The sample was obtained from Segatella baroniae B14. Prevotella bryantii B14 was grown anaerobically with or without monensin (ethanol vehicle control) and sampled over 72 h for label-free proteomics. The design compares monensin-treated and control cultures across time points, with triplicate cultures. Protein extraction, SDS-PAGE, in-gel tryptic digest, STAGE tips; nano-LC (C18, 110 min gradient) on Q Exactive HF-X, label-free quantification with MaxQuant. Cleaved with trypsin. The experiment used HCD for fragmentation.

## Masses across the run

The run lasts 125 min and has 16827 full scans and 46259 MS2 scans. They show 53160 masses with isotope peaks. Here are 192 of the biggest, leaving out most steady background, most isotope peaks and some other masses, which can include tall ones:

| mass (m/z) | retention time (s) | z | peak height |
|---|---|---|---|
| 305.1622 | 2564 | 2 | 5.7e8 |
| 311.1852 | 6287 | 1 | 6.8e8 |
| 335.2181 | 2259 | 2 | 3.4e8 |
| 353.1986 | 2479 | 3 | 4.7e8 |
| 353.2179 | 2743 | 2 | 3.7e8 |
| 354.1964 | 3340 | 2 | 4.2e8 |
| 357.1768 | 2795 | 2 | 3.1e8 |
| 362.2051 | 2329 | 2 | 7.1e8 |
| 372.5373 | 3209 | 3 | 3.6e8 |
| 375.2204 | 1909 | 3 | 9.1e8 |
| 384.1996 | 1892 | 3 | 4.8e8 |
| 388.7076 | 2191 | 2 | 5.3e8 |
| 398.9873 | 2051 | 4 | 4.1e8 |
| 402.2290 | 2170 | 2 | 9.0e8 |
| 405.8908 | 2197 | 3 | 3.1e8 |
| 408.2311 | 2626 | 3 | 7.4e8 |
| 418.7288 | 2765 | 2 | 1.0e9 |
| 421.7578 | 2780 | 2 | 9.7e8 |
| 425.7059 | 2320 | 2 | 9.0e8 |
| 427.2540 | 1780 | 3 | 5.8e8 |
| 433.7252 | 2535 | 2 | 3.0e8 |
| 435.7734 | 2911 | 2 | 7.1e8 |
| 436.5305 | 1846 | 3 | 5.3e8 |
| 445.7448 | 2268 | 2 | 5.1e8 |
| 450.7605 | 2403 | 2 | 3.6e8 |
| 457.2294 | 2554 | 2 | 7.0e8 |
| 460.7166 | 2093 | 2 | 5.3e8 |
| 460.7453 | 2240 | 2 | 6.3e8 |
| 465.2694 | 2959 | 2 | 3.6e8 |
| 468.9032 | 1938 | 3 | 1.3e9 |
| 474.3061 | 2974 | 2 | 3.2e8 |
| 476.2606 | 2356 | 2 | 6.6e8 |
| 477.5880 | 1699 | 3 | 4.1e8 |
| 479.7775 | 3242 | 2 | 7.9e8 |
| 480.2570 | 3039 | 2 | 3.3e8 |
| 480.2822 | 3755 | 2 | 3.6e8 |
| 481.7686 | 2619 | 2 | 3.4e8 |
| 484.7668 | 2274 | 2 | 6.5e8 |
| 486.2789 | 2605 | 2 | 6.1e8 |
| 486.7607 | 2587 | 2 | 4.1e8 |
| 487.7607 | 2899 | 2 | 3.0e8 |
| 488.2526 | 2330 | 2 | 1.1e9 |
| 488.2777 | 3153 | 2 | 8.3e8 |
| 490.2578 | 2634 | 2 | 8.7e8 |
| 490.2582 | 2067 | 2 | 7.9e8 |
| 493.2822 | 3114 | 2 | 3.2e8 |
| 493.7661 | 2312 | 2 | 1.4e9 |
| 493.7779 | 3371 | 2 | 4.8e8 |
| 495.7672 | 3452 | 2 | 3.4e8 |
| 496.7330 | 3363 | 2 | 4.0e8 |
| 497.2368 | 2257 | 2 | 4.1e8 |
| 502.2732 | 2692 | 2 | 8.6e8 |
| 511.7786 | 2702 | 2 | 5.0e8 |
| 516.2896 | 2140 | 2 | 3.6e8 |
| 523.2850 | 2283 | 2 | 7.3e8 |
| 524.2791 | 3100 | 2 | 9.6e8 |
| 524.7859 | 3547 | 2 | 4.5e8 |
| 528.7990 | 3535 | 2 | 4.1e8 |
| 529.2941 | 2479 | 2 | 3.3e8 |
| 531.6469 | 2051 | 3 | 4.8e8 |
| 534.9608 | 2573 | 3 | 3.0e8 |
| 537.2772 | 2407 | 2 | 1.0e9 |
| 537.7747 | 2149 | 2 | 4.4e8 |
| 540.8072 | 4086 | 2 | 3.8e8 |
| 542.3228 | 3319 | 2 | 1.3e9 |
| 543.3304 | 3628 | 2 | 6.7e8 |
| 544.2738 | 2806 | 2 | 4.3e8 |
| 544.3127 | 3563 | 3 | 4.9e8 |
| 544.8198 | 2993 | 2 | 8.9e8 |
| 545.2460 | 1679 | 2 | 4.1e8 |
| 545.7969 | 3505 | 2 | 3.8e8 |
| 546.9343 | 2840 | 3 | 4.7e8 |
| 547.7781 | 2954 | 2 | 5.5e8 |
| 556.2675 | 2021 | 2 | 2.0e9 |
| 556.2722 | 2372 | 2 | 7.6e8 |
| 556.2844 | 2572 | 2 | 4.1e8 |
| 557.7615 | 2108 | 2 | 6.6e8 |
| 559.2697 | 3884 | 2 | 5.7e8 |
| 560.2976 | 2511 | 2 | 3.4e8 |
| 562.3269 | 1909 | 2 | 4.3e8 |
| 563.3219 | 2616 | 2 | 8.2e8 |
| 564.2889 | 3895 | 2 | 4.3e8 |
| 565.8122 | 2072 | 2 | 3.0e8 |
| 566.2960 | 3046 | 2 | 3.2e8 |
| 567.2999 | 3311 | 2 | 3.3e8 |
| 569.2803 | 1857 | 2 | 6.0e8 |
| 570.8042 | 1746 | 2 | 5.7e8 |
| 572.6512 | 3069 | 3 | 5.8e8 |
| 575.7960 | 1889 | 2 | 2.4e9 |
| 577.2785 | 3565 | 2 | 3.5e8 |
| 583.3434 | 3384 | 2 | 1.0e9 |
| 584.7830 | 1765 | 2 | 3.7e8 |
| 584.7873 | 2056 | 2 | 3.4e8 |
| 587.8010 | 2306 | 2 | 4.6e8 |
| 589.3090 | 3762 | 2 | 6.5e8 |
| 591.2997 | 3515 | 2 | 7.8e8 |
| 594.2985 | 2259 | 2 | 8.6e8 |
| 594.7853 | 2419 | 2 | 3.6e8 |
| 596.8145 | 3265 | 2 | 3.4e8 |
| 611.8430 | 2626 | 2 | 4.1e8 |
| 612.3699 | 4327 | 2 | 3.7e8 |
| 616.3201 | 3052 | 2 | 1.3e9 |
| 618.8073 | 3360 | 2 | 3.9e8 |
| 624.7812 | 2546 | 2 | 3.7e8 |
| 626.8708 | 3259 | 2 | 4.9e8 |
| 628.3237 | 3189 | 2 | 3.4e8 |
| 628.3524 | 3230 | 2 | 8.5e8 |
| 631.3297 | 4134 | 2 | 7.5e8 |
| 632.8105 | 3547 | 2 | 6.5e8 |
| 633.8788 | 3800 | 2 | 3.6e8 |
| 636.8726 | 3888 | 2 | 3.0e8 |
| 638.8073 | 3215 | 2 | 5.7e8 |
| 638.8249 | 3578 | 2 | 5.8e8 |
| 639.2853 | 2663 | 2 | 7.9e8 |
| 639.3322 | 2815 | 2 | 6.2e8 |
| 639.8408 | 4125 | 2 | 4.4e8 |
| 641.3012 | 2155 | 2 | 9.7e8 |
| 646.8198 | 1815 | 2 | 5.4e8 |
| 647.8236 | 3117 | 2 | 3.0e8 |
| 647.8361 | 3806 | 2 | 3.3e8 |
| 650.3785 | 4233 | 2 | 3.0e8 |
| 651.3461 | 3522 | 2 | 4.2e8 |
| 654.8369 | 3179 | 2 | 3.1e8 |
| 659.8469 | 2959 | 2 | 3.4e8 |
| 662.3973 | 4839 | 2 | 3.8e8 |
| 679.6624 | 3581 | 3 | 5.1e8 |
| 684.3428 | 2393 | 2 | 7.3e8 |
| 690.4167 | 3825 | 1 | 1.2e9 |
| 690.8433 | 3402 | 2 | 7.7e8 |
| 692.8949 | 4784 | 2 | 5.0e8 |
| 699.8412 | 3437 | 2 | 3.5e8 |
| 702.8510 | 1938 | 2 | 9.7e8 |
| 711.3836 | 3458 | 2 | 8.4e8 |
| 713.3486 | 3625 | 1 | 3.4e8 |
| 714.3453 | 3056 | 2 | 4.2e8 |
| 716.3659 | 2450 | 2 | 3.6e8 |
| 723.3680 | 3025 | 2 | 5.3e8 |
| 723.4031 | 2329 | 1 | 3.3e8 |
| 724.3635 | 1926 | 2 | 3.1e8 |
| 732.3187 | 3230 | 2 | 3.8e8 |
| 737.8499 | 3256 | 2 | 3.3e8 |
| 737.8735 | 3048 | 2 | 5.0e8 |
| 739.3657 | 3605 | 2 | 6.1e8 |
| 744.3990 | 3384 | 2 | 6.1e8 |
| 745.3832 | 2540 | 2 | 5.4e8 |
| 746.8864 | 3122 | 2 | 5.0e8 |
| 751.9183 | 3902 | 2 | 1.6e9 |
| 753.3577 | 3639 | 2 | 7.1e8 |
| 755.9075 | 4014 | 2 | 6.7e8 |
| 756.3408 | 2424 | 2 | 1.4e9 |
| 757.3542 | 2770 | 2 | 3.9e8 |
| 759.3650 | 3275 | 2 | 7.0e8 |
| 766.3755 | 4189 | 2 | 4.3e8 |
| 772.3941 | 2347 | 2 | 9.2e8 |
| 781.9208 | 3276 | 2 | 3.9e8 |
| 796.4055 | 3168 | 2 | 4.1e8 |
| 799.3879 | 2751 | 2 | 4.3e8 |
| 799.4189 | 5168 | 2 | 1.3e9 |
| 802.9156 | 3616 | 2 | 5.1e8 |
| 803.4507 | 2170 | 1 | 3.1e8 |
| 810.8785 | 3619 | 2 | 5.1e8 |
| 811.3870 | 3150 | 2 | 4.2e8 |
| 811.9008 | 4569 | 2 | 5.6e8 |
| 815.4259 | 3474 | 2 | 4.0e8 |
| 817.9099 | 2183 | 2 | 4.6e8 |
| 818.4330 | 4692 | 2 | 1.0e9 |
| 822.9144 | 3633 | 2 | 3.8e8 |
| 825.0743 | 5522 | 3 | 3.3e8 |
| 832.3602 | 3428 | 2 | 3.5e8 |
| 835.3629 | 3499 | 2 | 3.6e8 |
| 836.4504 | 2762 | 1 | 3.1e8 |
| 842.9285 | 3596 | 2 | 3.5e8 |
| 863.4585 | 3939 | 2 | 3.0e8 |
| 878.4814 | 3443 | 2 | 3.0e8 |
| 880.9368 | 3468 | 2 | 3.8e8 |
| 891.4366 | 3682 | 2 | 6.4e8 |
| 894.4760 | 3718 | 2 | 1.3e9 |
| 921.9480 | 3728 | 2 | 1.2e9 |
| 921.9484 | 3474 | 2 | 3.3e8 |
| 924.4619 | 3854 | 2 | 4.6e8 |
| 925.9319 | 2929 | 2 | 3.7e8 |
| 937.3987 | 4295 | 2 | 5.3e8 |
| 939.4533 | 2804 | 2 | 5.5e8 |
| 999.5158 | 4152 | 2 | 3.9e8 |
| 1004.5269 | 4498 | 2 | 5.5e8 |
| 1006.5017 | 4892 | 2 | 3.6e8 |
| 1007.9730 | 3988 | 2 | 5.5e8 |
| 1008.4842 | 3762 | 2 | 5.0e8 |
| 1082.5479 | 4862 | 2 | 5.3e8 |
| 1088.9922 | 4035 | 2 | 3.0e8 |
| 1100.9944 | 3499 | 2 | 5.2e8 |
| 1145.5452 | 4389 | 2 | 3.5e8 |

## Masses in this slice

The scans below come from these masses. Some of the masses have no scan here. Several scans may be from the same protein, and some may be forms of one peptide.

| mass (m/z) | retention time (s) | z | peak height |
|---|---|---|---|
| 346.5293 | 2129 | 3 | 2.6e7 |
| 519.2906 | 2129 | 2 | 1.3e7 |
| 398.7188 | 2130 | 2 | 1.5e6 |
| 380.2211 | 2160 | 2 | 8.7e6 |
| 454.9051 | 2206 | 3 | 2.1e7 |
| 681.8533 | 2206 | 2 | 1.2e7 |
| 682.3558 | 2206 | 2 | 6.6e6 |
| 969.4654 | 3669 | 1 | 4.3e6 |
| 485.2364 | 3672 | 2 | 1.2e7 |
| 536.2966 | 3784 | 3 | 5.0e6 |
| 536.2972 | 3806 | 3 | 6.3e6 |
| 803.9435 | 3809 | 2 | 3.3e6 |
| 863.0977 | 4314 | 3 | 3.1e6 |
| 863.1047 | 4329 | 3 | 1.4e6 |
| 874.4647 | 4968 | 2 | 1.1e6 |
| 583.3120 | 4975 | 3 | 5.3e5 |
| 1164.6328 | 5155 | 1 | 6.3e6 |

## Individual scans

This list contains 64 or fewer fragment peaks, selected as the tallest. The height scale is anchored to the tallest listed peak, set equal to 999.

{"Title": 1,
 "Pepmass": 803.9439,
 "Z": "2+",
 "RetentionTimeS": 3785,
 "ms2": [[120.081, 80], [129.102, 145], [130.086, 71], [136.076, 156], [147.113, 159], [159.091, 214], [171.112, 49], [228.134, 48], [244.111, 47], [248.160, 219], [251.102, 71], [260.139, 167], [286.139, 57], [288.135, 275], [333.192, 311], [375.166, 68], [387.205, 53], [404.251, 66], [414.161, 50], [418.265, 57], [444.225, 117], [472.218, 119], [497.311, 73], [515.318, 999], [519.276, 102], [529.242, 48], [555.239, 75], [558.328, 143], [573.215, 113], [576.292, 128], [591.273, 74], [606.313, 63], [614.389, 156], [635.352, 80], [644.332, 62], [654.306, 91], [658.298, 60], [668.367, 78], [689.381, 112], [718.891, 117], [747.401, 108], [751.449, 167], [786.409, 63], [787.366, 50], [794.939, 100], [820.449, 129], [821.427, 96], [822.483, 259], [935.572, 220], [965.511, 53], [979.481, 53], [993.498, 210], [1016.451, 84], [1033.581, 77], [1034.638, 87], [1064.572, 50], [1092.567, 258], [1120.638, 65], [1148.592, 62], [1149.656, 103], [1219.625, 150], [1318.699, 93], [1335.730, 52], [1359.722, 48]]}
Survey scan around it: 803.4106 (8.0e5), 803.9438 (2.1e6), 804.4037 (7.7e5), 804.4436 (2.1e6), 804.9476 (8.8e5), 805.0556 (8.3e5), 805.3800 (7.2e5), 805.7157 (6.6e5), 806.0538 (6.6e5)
Peptide matches:
1. LGTGEDVLAHVPGITK (0.99)
From: Outer membrane protein beta-barrel domain-containing protein (PBR_2786, D8DZ73, Segatella baroniae)
Fragment assignments:
147.113 → y1
248.160 → y2
418.265 → y4
515.318 → y5
614.389 → y6
751.449 → y7
822.483 → y8
935.572 → y9
1034.638 → y10
1149.656 → y11
1335.730 → y13
668.367 → y13 2+
718.891 → y14 2+
747.401 → y15 2+
171.112 → b2
993.498 → b10
1092.567 → b11
1359.722 → b14
129.102 → y1-H2O
130.086 → y1-NH3
497.311 → y5-H2O
1318.699 → y13-NH3
555.239 → b6-H2O
654.306 → b7-H2O
965.511 → a10
1064.572 → a11
794.939 → precursor-H2O 2+

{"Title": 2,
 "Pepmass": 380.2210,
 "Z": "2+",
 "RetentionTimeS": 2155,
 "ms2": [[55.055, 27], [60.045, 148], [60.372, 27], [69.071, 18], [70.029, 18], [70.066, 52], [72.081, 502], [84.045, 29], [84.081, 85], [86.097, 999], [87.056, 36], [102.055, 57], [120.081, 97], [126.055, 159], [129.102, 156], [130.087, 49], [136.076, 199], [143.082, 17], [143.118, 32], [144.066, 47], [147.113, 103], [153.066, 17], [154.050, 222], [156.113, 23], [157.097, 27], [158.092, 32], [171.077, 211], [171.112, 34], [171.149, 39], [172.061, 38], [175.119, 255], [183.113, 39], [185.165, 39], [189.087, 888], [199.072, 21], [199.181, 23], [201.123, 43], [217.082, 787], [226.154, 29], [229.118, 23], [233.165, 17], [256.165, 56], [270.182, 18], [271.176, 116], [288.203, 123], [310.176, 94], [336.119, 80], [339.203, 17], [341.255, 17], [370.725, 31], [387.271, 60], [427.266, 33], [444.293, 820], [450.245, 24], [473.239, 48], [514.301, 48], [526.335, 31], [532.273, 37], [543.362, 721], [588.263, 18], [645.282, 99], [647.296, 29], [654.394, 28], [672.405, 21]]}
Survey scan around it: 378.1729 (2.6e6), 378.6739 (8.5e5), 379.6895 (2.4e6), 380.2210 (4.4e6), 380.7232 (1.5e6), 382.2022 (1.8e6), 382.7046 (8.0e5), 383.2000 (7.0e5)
Peptide matches:
1. SEVGVIR (0.99)
From: Outer membrane protein beta-barrel domain-containing protein (PBR_2786, D8DZ73, Segatella baroniae)
Fragment assignments:
175.119 → y1
288.203 → y2
387.271 → y3
444.293 → y4
543.362 → y5
672.405 → y6
217.082 → b2
158.092 → y1-NH3
271.176 → y2-NH3
427.266 → y4-NH3
526.335 → y5-NH3
654.394 → y6-H2O
199.072 → b2-H2O
60.045 → a1
189.087 → a2
129.102 → internal-VG-CO
157.097 → internal-VG
201.123 → internal-EV-CO
229.118 → internal-EV
256.165 → internal-VGV
270.182 → internal-GVI
72.081 → imm(V)
84.045 → imm(E-H2O)
86.097 → imm(L/I)
102.055 → imm(E)

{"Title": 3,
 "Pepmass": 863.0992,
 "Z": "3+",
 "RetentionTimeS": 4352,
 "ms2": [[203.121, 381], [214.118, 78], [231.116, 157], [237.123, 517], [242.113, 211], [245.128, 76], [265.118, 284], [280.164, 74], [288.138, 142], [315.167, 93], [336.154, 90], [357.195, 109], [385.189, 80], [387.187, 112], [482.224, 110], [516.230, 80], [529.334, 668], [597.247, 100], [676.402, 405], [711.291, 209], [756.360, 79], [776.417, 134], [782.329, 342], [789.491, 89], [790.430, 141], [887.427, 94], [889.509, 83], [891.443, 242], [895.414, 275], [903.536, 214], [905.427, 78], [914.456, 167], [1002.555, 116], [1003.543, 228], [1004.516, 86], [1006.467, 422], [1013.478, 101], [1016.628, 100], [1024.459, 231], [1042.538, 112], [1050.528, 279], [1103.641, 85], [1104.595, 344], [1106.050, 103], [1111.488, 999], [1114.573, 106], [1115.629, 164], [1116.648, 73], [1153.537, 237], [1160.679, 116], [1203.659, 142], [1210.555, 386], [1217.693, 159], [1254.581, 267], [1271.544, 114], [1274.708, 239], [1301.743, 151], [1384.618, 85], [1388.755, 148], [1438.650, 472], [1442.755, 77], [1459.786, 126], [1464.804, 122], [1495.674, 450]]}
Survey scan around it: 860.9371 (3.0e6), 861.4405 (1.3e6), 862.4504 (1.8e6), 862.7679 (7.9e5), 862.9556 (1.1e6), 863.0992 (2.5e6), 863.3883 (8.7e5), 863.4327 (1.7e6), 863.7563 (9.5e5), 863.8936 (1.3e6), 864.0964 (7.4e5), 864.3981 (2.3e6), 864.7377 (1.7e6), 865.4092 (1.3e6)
Peptide matches:
1. GHVPQYQMGSEGLVTNVENTVLSK (0.90)
From: Outer membrane protein beta-barrel domain-containing protein (PBR_2786, D8DZ73, Segatella baroniae)
Fragment assignments:
790.430 → y7
889.509 → y8
1003.543 → y9
1104.595 → y10
1203.659 → y11
1271.544 → b12
1384.618 → b13
529.334 → y5-H2O

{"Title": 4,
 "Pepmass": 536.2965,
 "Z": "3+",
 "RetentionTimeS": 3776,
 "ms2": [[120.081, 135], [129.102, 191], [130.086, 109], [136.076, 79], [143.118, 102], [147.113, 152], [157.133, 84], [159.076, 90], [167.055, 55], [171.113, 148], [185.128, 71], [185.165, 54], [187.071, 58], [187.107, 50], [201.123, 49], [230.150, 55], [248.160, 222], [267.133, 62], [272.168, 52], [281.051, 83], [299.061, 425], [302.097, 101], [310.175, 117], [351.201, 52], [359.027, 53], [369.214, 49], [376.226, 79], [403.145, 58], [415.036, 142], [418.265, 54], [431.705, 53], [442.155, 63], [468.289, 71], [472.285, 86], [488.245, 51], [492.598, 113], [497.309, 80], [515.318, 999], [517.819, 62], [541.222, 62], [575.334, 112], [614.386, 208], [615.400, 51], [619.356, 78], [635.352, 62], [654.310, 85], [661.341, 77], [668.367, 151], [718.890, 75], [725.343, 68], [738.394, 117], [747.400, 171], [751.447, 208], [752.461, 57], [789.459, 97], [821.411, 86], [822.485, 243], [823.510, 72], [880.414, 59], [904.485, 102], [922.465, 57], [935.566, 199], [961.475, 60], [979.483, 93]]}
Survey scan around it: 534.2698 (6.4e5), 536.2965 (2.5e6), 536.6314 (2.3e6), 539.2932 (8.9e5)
Same neutral mass as scan 1, in a different charge state and at about the same time. Recurring here: scan 1's y5, y6, y7, y8, y9, y13 2+, y14 2+ and y15 2+.
Peptide matches:
1. LGTGEDVLAHVPGITK (0.99)
From: Outer membrane protein beta-barrel domain-containing protein (PBR_2786, D8DZ73, Segatella baroniae)
Fragment assignments:
147.113 → y1
248.160 → y2
418.265 → y4
515.318 → y5
614.386 → y6
751.447 → y7
376.226 → y7 2+
822.485 → y8
935.566 → y9
468.289 → y9 2+
517.819 → y10 2+
575.334 → y11 2+
668.367 → y13 2+
718.890 → y14 2+
747.400 → y15 2+
171.113 → b2
129.102 → y1-H2O
130.086 → y1-NH3
230.150 → y2-H2O
201.123 → y4-NH3 2+
497.309 → y5-H2O
738.394 → y15-H2O 2+
654.310 → b7-H2O
488.245 → b10-H2O 2+
143.118 → a2
157.133 → internal-LA-CO
159.076 → internal-GT
185.128 → internal-LA
187.071 → internal-GE
302.097 → internal-GED
369.214 → internal-PGIT
403.145 → internal-TGED

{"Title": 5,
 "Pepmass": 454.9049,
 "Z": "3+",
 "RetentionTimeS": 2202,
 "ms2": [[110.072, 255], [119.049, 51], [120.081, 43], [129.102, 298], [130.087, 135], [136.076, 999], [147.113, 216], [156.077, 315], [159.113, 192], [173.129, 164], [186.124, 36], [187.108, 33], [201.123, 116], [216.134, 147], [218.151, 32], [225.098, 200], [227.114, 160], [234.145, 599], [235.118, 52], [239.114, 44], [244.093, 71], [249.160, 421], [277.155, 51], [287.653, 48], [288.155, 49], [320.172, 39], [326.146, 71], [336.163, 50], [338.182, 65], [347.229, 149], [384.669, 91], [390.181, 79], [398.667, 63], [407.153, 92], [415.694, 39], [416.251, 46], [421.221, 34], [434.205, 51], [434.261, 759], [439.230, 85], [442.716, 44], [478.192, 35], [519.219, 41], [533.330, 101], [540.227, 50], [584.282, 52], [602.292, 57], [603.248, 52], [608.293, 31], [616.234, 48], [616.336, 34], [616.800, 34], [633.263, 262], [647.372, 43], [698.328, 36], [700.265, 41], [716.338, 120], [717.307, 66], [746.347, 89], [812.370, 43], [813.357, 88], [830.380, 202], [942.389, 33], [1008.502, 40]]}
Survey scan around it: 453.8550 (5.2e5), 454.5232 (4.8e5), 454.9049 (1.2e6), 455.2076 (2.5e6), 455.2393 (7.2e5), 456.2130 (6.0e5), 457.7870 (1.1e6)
Peptide matches:
1. ISHTYNNVSLSK (0.99)
From: Outer membrane protein beta-barrel domain-containing protein (PBR_2786, D8DZ73, Segatella baroniae)
Fragment assignments:
147.113 → y1
234.145 → y2
347.229 → y3
434.261 → y4
533.330 → y5
647.372 → y6
201.123 → b2
338.182 → b3
439.230 → b4
602.292 → b5
716.338 → b6
830.380 → b7
415.694 → b7 2+
129.102 → y1-H2O
130.087 → y1-NH3
216.134 → y2-H2O
416.251 → y4-H2O
1008.502 → y9-NH3
616.800 → y11-NH3 2+
320.172 → b3-H2O
421.221 → b4-H2O
584.282 → b5-H2O
698.328 → b6-H2O
812.370 → b7-H2O
813.357 → b7-NH3
173.129 → a2
159.113 → internal-VS-CO
187.108 → internal-VS
225.098 → internal-SH
239.114 → internal-HT
288.155 → internal-SLS
326.146 → internal-SHT
110.072 → imm(H)
136.076 → imm(Y)

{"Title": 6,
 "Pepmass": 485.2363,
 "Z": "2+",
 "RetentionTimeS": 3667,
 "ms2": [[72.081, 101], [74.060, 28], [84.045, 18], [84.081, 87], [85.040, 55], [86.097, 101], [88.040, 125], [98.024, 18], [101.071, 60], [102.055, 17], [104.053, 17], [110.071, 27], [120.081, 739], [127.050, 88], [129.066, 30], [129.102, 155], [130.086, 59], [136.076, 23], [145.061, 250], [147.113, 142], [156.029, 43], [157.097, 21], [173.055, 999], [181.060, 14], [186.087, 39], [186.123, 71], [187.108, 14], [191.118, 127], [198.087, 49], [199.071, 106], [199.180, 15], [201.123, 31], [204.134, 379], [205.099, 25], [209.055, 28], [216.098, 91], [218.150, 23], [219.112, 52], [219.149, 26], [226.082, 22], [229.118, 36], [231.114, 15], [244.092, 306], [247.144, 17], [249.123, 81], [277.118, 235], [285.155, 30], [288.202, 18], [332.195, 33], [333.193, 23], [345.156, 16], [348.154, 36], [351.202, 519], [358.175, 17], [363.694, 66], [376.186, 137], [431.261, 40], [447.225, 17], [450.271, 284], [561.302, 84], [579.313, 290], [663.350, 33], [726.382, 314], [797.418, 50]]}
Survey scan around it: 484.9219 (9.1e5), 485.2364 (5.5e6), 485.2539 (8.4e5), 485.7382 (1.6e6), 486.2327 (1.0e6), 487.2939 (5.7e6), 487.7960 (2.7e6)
Peptide matches:
1. DGAFEVFGK (0.99)
From: Outer membrane protein beta-barrel domain-containing protein (PBR_2786, D8DZ73, Segatella baroniae)
Fragment assignments:
147.113 → y1
204.134 → y2
351.202 → y3
450.271 → y4
579.313 → y5
726.382 → y6
363.694 → y6 2+
797.418 → y7
173.055 → b2
244.092 → b3
129.102 → y1-H2O
130.086 → y1-NH3
186.123 → y2-H2O
187.108 → y2-NH3
333.193 → y3-H2O
561.302 → y5-H2O
226.082 → b3-H2O
88.040 → a1
145.061 → a2
216.098 → a3
101.071 → internal-GA-CO
129.066 → internal-GA
191.118 → internal-AF-CO
201.123 → internal-EV-CO
205.099 → internal-FG
219.112 → internal-AF
219.149 → internal-VF-CO
229.118 → internal-EV
247.144 → internal-VF
249.123 → internal-FE-CO
277.118 → internal-FE
348.154 → internal-AFE
358.175 → internal-FEV-H2O
376.186 → internal-FEV
447.225 → internal-AFEV
72.081 → imm(V)
84.045 → imm(E-H2O)
84.081 → imm(K-NH3)
102.055 → imm(E)
120.081 → imm(F)
Likely interfering peptide: VGQISSAFTMVNAK (3+, m/z 484.92): b2 157.097, y2 218.150, b3 285.155, y3 332.195, y4 431.261, y6 663.350

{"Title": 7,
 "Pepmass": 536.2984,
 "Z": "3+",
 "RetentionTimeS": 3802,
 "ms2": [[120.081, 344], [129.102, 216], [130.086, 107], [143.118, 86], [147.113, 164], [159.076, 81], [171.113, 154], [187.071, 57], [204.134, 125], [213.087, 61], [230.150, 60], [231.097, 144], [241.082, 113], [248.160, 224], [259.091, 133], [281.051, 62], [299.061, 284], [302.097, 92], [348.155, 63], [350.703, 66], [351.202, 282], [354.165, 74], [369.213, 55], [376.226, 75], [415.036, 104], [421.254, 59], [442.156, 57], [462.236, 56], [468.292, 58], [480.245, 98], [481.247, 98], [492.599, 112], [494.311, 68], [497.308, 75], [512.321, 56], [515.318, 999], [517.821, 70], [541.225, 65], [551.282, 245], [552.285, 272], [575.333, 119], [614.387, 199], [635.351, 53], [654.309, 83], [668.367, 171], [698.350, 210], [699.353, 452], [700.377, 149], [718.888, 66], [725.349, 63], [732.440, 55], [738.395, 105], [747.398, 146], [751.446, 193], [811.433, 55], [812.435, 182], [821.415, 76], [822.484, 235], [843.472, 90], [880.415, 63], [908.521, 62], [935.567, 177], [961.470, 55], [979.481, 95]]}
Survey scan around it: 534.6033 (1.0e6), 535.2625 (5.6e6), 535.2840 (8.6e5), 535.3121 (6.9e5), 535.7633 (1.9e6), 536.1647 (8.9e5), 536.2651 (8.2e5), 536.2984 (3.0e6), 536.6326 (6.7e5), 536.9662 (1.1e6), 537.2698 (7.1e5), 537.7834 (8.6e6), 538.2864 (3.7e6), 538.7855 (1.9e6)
The same neutral mass as scan 1, in a different charge state and at about the same time. Shared peaks include scan 1's y5, y6, y7, y8, y9, y13 2+, y14 2+ and y15 2+.
Peptide matches:
1. LGTGEDVLAHVPGITK (0.99)
From: Outer membrane protein beta-barrel domain-containing protein (PBR_2786, D8DZ73, Segatella baroniae)
Fragment assignments:
147.113 → y1
248.160 → y2
515.318 → y5
614.387 → y6
751.446 → y7
376.226 → y7 2+
822.484 → y8
935.567 → y9
468.292 → y9 2+
517.821 → y10 2+
575.333 → y11 2+
668.367 → y13 2+
718.888 → y14 2+
747.398 → y15 2+
171.113 → b2
129.102 → y1-H2O
130.086 → y1-NH3
230.150 → y2-H2O
497.308 → y5-H2O
738.395 → y15-H2O 2+
654.309 → b7-H2O
143.118 → a2
159.076 → internal-GT
187.071 → internal-GE
302.097 → internal-GED
369.213 → internal-PGIT
421.254 → internal-VLAH
Likely interfering peptide: EEIFAEFGK (2+, m/z 535.26): y2 204.134, b2 259.091, y3 351.202, y4 480.245, y5 551.282, y6 698.350, y7 811.433

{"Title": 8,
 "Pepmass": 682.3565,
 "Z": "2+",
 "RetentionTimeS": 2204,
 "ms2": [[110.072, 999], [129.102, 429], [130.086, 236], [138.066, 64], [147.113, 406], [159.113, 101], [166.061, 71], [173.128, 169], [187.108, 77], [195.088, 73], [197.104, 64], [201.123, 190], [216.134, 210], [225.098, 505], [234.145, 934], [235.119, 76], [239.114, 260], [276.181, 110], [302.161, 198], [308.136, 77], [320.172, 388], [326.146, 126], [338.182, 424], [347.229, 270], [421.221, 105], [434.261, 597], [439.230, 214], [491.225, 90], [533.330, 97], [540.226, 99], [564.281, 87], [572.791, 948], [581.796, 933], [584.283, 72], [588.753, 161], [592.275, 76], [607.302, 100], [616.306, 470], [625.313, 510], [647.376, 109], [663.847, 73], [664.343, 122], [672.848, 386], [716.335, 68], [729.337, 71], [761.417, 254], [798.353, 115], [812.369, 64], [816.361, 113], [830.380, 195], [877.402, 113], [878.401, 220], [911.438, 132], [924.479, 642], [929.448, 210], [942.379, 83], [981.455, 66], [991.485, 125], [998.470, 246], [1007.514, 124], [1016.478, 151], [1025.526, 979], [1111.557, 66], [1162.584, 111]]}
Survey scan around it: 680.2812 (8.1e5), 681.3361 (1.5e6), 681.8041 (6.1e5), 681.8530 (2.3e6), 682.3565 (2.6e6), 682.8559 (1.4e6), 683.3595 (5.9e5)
Peptide matches:
1. ISHTYNNVSLSK selected as M+1 (0.99)
From: Outer membrane protein beta-barrel domain-containing protein (PBR_2786, D8DZ73, Segatella baroniae)
Fragment assignments:
147.113 → y1
234.145 → y2
347.229 → y3
434.261 → y4
533.330 → y5
647.376 → y6
761.417 → y7
924.479 → y8
1025.526 → y9
1162.584 → y10
581.796 → y10 2+
625.313 → y11 2+
201.123 → b2
338.182 → b3
439.230 → b4
716.335 → b6
830.380 → b7
929.448 → b8
1016.478 → b9
129.102 → y1-H2O
130.086 → y1-NH3
216.134 → y2-H2O
1007.514 → y9-H2O
572.791 → y10-H2O 2+
616.306 → y11-H2O 2+
320.172 → b3-H2O
421.221 → b4-H2O
584.283 → b5-H2O
812.369 → b7-H2O
911.438 → b8-H2O
998.470 → b9-H2O
1111.557 → b10-H2O
173.128 → a2
672.848 → precursor-H2O 2+
159.113 → internal-VS-CO
187.108 → internal-VS
197.104 → internal-SH-CO
225.098 → internal-SH
239.114 → internal-HT
308.136 → internal-SHT-H2O
326.146 → internal-SHT
491.225 → internal-YNNV
110.072 → imm(H)

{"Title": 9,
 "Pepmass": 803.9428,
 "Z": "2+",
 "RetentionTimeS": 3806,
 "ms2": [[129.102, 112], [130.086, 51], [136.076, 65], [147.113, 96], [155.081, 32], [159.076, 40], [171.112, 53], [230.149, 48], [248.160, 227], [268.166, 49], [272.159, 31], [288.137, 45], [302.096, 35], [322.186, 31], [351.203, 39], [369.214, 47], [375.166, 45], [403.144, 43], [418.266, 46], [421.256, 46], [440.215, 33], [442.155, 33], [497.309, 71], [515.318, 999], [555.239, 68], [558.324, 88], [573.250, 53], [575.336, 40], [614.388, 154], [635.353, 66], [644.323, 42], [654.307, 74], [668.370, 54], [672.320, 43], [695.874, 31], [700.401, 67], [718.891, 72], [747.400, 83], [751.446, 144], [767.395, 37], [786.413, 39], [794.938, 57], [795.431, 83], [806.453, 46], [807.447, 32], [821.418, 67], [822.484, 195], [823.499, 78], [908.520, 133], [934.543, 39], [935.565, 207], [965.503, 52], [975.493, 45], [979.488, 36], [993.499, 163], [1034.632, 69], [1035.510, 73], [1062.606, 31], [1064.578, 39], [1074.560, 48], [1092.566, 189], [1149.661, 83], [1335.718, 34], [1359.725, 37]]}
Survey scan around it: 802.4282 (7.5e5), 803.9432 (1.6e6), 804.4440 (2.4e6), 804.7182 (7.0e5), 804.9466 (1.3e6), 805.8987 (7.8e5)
Same precursor as scan 1 and at about the same time. The peaks in common include scan 1's y8, y9, y10, y11, y13, y13 2+, y14 2+ and y15 2+.
Peptide matches:
1. LGTGEDVLAHVPGITK (0.99)
From: Outer membrane protein beta-barrel domain-containing protein (PBR_2786, D8DZ73, Segatella baroniae)
Fragment assignments:
147.113 → y1
248.160 → y2
418.266 → y4
515.318 → y5
614.388 → y6
751.446 → y7
822.484 → y8
935.565 → y9
1034.632 → y10
1149.661 → y11
575.336 → y11 2+
1335.718 → y13
668.370 → y13 2+
718.891 → y14 2+
747.400 → y15 2+
171.112 → b2
272.159 → b3
573.250 → b6
672.320 → b7
993.499 → b10
1092.566 → b11
1359.725 → b14
129.102 → y1-H2O
130.086 → y1-NH3
230.149 → y2-H2O
497.309 → y5-H2O
440.215 → b5-H2O
555.239 → b6-H2O
654.307 → b7-H2O
767.395 → b8-H2O
975.493 → b10-H2O
1074.560 → b11-H2O
644.323 → a7
965.503 → a10
1064.578 → a11
794.938 → precursor-H2O 2+
795.431 → precursor-NH3 2+
155.081 → internal-PG
159.076 → internal-GT
268.166 → internal-PGI
302.096 → internal-GED
322.186 → internal-LAH
369.214 → internal-PGIT
403.144 → internal-TGED
421.256 → internal-VLAH

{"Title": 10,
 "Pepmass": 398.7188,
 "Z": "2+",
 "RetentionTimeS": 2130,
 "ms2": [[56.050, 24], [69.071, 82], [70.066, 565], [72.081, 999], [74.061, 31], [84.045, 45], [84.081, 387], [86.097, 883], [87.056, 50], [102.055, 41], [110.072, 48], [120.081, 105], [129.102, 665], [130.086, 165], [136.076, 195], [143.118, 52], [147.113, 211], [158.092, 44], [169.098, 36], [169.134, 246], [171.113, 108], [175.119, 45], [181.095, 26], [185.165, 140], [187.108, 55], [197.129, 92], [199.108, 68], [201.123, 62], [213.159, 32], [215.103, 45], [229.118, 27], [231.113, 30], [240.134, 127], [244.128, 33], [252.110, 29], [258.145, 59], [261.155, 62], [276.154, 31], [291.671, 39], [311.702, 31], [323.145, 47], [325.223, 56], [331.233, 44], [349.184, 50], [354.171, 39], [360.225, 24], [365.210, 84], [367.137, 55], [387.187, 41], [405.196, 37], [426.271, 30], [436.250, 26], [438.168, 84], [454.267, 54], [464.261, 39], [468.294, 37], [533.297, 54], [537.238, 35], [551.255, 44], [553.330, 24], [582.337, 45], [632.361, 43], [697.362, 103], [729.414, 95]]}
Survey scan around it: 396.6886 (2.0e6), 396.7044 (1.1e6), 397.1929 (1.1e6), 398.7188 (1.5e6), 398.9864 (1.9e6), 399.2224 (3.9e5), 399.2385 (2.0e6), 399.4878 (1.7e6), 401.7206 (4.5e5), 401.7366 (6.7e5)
Peptide matches:
1. VDNHALK (0.85)
From: Outer membrane protein beta-barrel domain-containing protein (PBR_2786, D8DZ73, Segatella baroniae)
Fragment assignments:
147.113 → y1
331.233 → y3
468.294 → y4
582.337 → y5
291.671 → y5 2+
697.362 → y6
349.184 → y6 2+
215.103 → b2
537.238 → b5
129.102 → y1-H2O
130.086 → y1-NH3
187.108 → a2
323.145 → internal-NHA
367.137 → internal-DNH
72.081 → imm(V)
84.081 → imm(K-NH3)
86.097 → imm(L/I)
87.056 → imm(N)
110.072 → imm(H)

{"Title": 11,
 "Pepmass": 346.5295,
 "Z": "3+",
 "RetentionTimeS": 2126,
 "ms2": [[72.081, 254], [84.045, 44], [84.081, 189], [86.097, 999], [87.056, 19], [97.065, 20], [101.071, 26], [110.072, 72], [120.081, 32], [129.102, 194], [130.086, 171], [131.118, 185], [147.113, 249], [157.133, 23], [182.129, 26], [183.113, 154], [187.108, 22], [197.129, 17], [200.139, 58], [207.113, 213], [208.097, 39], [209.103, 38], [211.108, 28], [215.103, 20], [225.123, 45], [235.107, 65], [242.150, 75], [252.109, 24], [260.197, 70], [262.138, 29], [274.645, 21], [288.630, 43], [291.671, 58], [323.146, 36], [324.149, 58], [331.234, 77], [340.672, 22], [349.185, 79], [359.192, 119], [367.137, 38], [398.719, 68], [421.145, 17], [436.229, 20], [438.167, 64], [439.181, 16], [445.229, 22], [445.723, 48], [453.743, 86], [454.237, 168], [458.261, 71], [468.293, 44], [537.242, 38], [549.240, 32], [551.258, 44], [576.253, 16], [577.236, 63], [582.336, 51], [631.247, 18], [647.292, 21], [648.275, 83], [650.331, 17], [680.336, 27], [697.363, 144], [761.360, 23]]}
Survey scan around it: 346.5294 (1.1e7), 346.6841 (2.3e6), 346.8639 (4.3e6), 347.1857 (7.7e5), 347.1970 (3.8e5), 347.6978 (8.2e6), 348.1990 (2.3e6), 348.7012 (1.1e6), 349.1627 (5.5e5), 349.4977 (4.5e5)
Against scan 10, this peptide measures about 241.14 Da heavier. Recurring here: scan 10's y1, y3, y4, y5, y5 2+, y6 and y6 2+.
Peptide matches:
1. LQVDNHALK (0.99)
From: Outer membrane protein beta-barrel domain-containing protein (PBR_2786, D8DZ73, Segatella baroniae)
Fragment assignments:
147.113 → y1
260.197 → y2
331.234 → y3
468.293 → y4
582.336 → y5
291.671 → y5 2+
697.363 → y6
349.185 → y6 2+
398.719 → y7 2+
242.150 → b2
129.102 → y1-H2O
130.086 → y1-NH3
680.336 → y6-NH3
340.672 → y6-NH3 2+
453.743 → y8-H2O 2+
454.237 → y8-NH3 2+
225.123 → b2-NH3
761.360 → b7-NH3
187.108 → internal-VD-CO
209.103 → internal-HA
215.103 → internal-VD
252.109 → internal-NH
323.146 → internal-NHA
367.137 → internal-DNH
436.229 → internal-NHAL
72.081 → imm(V)
84.045 → imm(Q-NH3)
84.081 → imm(K-NH3)
86.097 → imm(L/I)
87.056 → imm(N)
101.071 → imm(Q)
110.072 → imm(H)

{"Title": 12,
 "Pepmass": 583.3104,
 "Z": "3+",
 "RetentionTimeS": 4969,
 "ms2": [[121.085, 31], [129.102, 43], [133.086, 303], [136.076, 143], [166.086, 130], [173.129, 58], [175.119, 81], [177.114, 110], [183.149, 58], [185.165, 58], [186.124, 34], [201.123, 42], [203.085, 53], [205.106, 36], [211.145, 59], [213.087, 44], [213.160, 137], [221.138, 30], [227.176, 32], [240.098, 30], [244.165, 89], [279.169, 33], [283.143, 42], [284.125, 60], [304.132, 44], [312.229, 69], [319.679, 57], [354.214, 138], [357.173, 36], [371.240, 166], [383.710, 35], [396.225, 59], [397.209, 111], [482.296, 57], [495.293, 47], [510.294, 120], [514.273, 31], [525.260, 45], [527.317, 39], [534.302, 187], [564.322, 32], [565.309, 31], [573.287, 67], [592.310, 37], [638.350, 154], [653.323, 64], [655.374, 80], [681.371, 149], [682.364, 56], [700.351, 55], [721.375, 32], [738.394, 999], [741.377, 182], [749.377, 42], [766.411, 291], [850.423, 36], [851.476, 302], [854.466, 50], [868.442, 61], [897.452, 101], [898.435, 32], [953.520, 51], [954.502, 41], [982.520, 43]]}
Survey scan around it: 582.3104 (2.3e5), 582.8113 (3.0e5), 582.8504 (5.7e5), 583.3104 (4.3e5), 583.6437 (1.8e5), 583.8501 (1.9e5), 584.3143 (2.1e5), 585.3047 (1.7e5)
Peptide matches:
1. LPDAIQQMIGFYPVR (0.99)
From: Outer membrane protein beta-barrel domain-containing protein (PBR_2786, D8DZ73, Segatella baroniae)
Fragment assignments:
175.119 → y1
371.240 → y3
186.124 → y3 2+
534.302 → y4
681.371 → y5
738.394 → y6
851.476 → y7
982.520 → y8
211.145 → b2
397.209 → b4
510.294 → b5
638.350 → b6
766.411 → b7
897.452 → b8
354.214 → y3-NH3
721.375 → y6-NH3
749.377 → b7-NH3
183.149 → a2
482.296 → a5
213.087 → internal-PD
284.125 → internal-PDA
653.323 → internal-PDAIQQ
136.076 → imm(Y)

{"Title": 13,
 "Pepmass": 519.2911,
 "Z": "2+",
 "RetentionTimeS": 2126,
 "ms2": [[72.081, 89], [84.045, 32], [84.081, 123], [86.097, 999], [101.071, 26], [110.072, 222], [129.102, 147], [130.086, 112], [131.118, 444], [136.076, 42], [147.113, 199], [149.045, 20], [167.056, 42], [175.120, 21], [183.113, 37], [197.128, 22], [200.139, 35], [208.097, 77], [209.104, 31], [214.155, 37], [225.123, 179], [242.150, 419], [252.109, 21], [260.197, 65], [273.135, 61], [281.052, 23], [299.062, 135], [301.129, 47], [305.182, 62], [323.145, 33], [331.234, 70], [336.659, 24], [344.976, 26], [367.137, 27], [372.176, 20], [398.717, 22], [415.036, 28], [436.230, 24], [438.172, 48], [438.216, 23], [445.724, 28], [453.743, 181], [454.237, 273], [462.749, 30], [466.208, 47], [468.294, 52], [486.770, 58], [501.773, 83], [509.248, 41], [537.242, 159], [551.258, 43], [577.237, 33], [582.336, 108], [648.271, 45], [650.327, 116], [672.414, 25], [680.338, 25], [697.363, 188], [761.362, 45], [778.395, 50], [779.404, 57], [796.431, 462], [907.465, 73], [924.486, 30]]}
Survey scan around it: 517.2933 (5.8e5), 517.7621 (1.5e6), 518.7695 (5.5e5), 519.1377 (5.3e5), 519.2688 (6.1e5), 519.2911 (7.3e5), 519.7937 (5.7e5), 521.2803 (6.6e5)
The same neutral mass as scan 11, at another charge and at about the same time. The peaks in common include that scan's b2, y1, y2, y3, y4, y5, y6 and y7 2+.
Peptide matches:
1. LQVDNHALK (0.99)
From: Outer membrane protein beta-barrel domain-containing protein (PBR_2786, D8DZ73, Segatella baroniae)
Fragment assignments:
147.113 → y1
260.197 → y2
331.234 → y3
468.294 → y4
582.336 → y5
697.363 → y6
796.431 → y7
398.717 → y7 2+
924.486 → y8
462.749 → y8 2+
242.150 → b2
129.102 → y1-H2O
130.086 → y1-NH3
680.338 → y6-NH3
779.404 → y7-NH3
907.465 → y8-NH3
453.743 → y8-H2O 2+
454.237 → y8-NH3 2+
225.123 → b2-NH3
761.362 → b7-NH3
214.155 → a2
209.104 → internal-HA
252.109 → internal-NH
323.145 → internal-NHA
367.137 → internal-DNH
436.230 → internal-NHAL
438.172 → internal-DNHA
466.208 → internal-VDNH
72.081 → imm(V)
84.045 → imm(Q-NH3)
84.081 → imm(K-NH3)
86.097 → imm(L/I)
101.071 → imm(Q)
110.072 → imm(H)

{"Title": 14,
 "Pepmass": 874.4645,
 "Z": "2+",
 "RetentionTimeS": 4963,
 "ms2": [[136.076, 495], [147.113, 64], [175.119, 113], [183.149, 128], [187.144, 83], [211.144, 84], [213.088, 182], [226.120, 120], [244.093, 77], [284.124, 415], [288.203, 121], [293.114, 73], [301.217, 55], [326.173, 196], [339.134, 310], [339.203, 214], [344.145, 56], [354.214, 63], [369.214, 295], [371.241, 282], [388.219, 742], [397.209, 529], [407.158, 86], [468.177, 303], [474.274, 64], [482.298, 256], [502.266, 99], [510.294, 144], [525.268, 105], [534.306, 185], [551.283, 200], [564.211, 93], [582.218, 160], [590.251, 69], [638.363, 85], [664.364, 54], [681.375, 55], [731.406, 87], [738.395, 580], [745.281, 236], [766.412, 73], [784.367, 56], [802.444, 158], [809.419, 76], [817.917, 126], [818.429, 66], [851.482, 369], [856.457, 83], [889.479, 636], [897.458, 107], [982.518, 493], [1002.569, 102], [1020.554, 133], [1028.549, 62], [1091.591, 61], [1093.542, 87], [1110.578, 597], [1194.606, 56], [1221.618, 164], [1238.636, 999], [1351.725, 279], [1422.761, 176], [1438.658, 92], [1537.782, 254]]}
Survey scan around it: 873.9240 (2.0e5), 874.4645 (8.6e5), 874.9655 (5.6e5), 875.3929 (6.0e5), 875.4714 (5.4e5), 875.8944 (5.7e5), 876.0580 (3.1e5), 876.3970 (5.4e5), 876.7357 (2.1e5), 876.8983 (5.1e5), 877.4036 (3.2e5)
The same neutral mass as scan 12, at another charge and at about the same time. Recurring here: that scan's b8, y1, y3, y4, y5, y6, y7 and y8.
Peptide matches:
1. LPDAIQQMIGFYPVR (0.99)
From: Outer membrane protein beta-barrel domain-containing protein (PBR_2786, D8DZ73, Segatella baroniae)
Fragment assignments:
175.119 → y1
371.241 → y3
534.306 → y4
681.375 → y5
738.395 → y6
851.482 → y7
982.518 → y8
1110.578 → y9
1238.636 → y10
1351.725 → y11
1422.761 → y12
1537.782 → y13
817.917 → y14 2+
211.144 → b2
326.173 → b3
397.209 → b4
510.294 → b5
766.412 → b7
897.458 → b8
354.214 → y3-NH3
1093.542 → y9-NH3
1221.618 → y10-NH3
809.419 → y14-NH3 2+
183.149 → a2
369.214 → a4
482.298 → a5
213.088 → internal-PD
284.124 → internal-PDA
525.268 → internal-PDAIQ
136.076 → imm(Y)

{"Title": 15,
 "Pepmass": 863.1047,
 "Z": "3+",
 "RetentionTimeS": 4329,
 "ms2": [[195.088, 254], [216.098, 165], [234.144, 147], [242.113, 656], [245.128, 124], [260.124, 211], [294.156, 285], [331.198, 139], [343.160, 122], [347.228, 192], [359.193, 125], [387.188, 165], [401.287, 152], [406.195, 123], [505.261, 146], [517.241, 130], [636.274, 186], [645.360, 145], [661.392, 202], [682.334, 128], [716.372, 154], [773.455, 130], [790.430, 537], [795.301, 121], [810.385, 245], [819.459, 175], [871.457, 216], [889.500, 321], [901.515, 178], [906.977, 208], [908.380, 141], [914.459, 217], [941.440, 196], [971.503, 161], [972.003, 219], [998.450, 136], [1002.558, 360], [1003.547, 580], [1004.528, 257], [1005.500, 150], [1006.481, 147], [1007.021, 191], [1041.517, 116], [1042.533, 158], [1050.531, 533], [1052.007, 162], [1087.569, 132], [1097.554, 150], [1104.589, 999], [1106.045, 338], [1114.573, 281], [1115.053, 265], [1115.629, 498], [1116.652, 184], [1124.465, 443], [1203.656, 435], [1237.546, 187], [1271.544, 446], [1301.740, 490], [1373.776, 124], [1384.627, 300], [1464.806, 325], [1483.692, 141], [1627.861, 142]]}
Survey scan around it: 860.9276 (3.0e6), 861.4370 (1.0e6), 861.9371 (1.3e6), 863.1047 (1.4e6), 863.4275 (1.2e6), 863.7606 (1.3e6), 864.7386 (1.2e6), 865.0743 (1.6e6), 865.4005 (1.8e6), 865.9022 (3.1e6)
The same precursor as scan 3 and at about the same time. Recurring here: that scan's b12, b13, y7, y8, y9, y10 and y11.
Peptide matches:
1. GHVPQYQMGSEGLVTNVENTVLSK (0.90)
From: Outer membrane protein beta-barrel domain-containing protein (PBR_2786, D8DZ73, Segatella baroniae)
Fragment assignments:
234.144 → y2
347.228 → y3
661.392 → y6
331.198 → y6 2+
790.430 → y7
889.500 → y8
1003.547 → y9
1104.589 → y10
1203.656 → y11
1373.776 → y13
195.088 → b2
294.156 → b3
682.334 → b6
810.385 → b7
941.440 → b8
998.450 → b9
1271.544 → b12
636.274 → b12 2+
1384.627 → b13
1483.692 → b14
1087.569 → y10-NH3
343.160 → internal-NVE
387.188 → internal-SEGL
517.241 → internal-PQYQ

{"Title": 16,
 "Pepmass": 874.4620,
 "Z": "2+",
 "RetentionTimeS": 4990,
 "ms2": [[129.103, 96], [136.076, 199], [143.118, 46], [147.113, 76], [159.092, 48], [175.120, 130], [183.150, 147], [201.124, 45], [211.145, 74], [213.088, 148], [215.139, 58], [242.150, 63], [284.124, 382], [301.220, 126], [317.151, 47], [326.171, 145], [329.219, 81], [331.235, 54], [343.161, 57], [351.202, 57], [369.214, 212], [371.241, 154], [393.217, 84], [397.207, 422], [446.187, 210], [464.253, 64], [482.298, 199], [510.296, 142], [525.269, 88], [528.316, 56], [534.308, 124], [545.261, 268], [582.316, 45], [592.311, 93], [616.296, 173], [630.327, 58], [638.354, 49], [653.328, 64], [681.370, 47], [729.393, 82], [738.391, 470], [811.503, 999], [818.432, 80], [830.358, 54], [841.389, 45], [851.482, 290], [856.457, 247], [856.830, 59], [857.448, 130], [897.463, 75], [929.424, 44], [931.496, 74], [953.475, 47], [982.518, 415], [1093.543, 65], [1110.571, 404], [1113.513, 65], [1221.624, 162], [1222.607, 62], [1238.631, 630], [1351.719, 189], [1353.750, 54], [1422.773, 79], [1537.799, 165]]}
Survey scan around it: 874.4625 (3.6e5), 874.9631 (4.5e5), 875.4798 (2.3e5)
Same neutral mass as scan 12, at another charge and at about the same time. Shared peaks include that scan's b8, y1, y3, y4, y5, y6, y7 and y8.
Peptide matches:
1. LPDAIQQMIGFYPVR (0.99)
From: Outer membrane protein beta-barrel domain-containing protein (PBR_2786, D8DZ73, Segatella baroniae)
Fragment assignments:
175.120 → y1
371.241 → y3
534.308 → y4
681.370 → y5
738.391 → y6
851.482 → y7
982.518 → y8
1110.571 → y9
1238.631 → y10
1351.719 → y11
1422.773 → y12
1537.799 → y13
211.145 → b2
326.171 → b3
397.207 → b4
510.296 → b5
638.354 → b6
897.463 → b8
1093.543 → y9-NH3
1221.624 → y10-NH3
183.150 → a2
369.214 → a4
482.298 → a5
213.088 → internal-PD
242.150 → internal-IQ
284.124 → internal-PDA
525.269 → internal-PDAIQ
653.328 → internal-PDAIQQ
136.076 → imm(Y)

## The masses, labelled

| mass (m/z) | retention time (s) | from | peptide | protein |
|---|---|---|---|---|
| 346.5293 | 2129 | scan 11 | LQVDNHALK | Outer membrane protein beta-barrel domain-containing protein (D8DZ73) |
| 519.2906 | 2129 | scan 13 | LQVDNHALK | Outer membrane protein beta-barrel domain-containing protein (D8DZ73) |
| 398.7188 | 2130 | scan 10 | VDNHALK | Outer membrane protein beta-barrel domain-containing protein (D8DZ73) |
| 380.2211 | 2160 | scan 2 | SEVGVIR | Outer membrane protein beta-barrel domain-containing protein (D8DZ73) |
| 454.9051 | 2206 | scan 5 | ISHTYNNVSLSK | Outer membrane protein beta-barrel domain-containing protein (D8DZ73) |
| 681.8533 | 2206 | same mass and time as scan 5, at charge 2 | ISHTYNNVSLSK | Outer membrane protein beta-barrel domain-containing protein (D8DZ73) |
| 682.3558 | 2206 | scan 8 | ISHTYNNVSLSK selected as M+1 | Outer membrane protein beta-barrel domain-containing protein (D8DZ73) |
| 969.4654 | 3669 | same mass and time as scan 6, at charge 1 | DGAFEVFGK | Outer membrane protein beta-barrel domain-containing protein (D8DZ73) |
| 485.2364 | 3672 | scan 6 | DGAFEVFGK | Outer membrane protein beta-barrel domain-containing protein (D8DZ73) |
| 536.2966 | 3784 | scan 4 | LGTGEDVLAHVPGITK | Outer membrane protein beta-barrel domain-containing protein (D8DZ73) |
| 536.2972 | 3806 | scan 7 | LGTGEDVLAHVPGITK | Outer membrane protein beta-barrel domain-containing protein (D8DZ73) |
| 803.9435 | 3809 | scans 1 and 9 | LGTGEDVLAHVPGITK | Outer membrane protein beta-barrel domain-containing protein (D8DZ73) |
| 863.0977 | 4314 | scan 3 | GHVPQYQMGSEGLVTNVENTVLSK | Outer membrane protein beta-barrel domain-containing protein (D8DZ73) |
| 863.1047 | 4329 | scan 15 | GHVPQYQMGSEGLVTNVENTVLSK | Outer membrane protein beta-barrel domain-containing protein (D8DZ73) |
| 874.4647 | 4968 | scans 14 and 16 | LPDAIQQMIGFYPVR | Outer membrane protein beta-barrel domain-containing protein (D8DZ73) |
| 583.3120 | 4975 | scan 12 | LPDAIQQMIGFYPVR | Outer membrane protein beta-barrel domain-containing protein (D8DZ73) |
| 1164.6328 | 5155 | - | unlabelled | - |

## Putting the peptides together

- Scans 1, 2, 3, 4, 5, 6, 7, 8, 9, 10, 11, 12, 13, 14, 15 and 16: 8 peptides of Outer membrane protein beta-barrel domain-containing protein (PBR_2786, D8DZ73, Segatella baroniae). These scans cover residues 10-21, 56-70, 159-174, 180-219 and 221-229 of its 839 residues.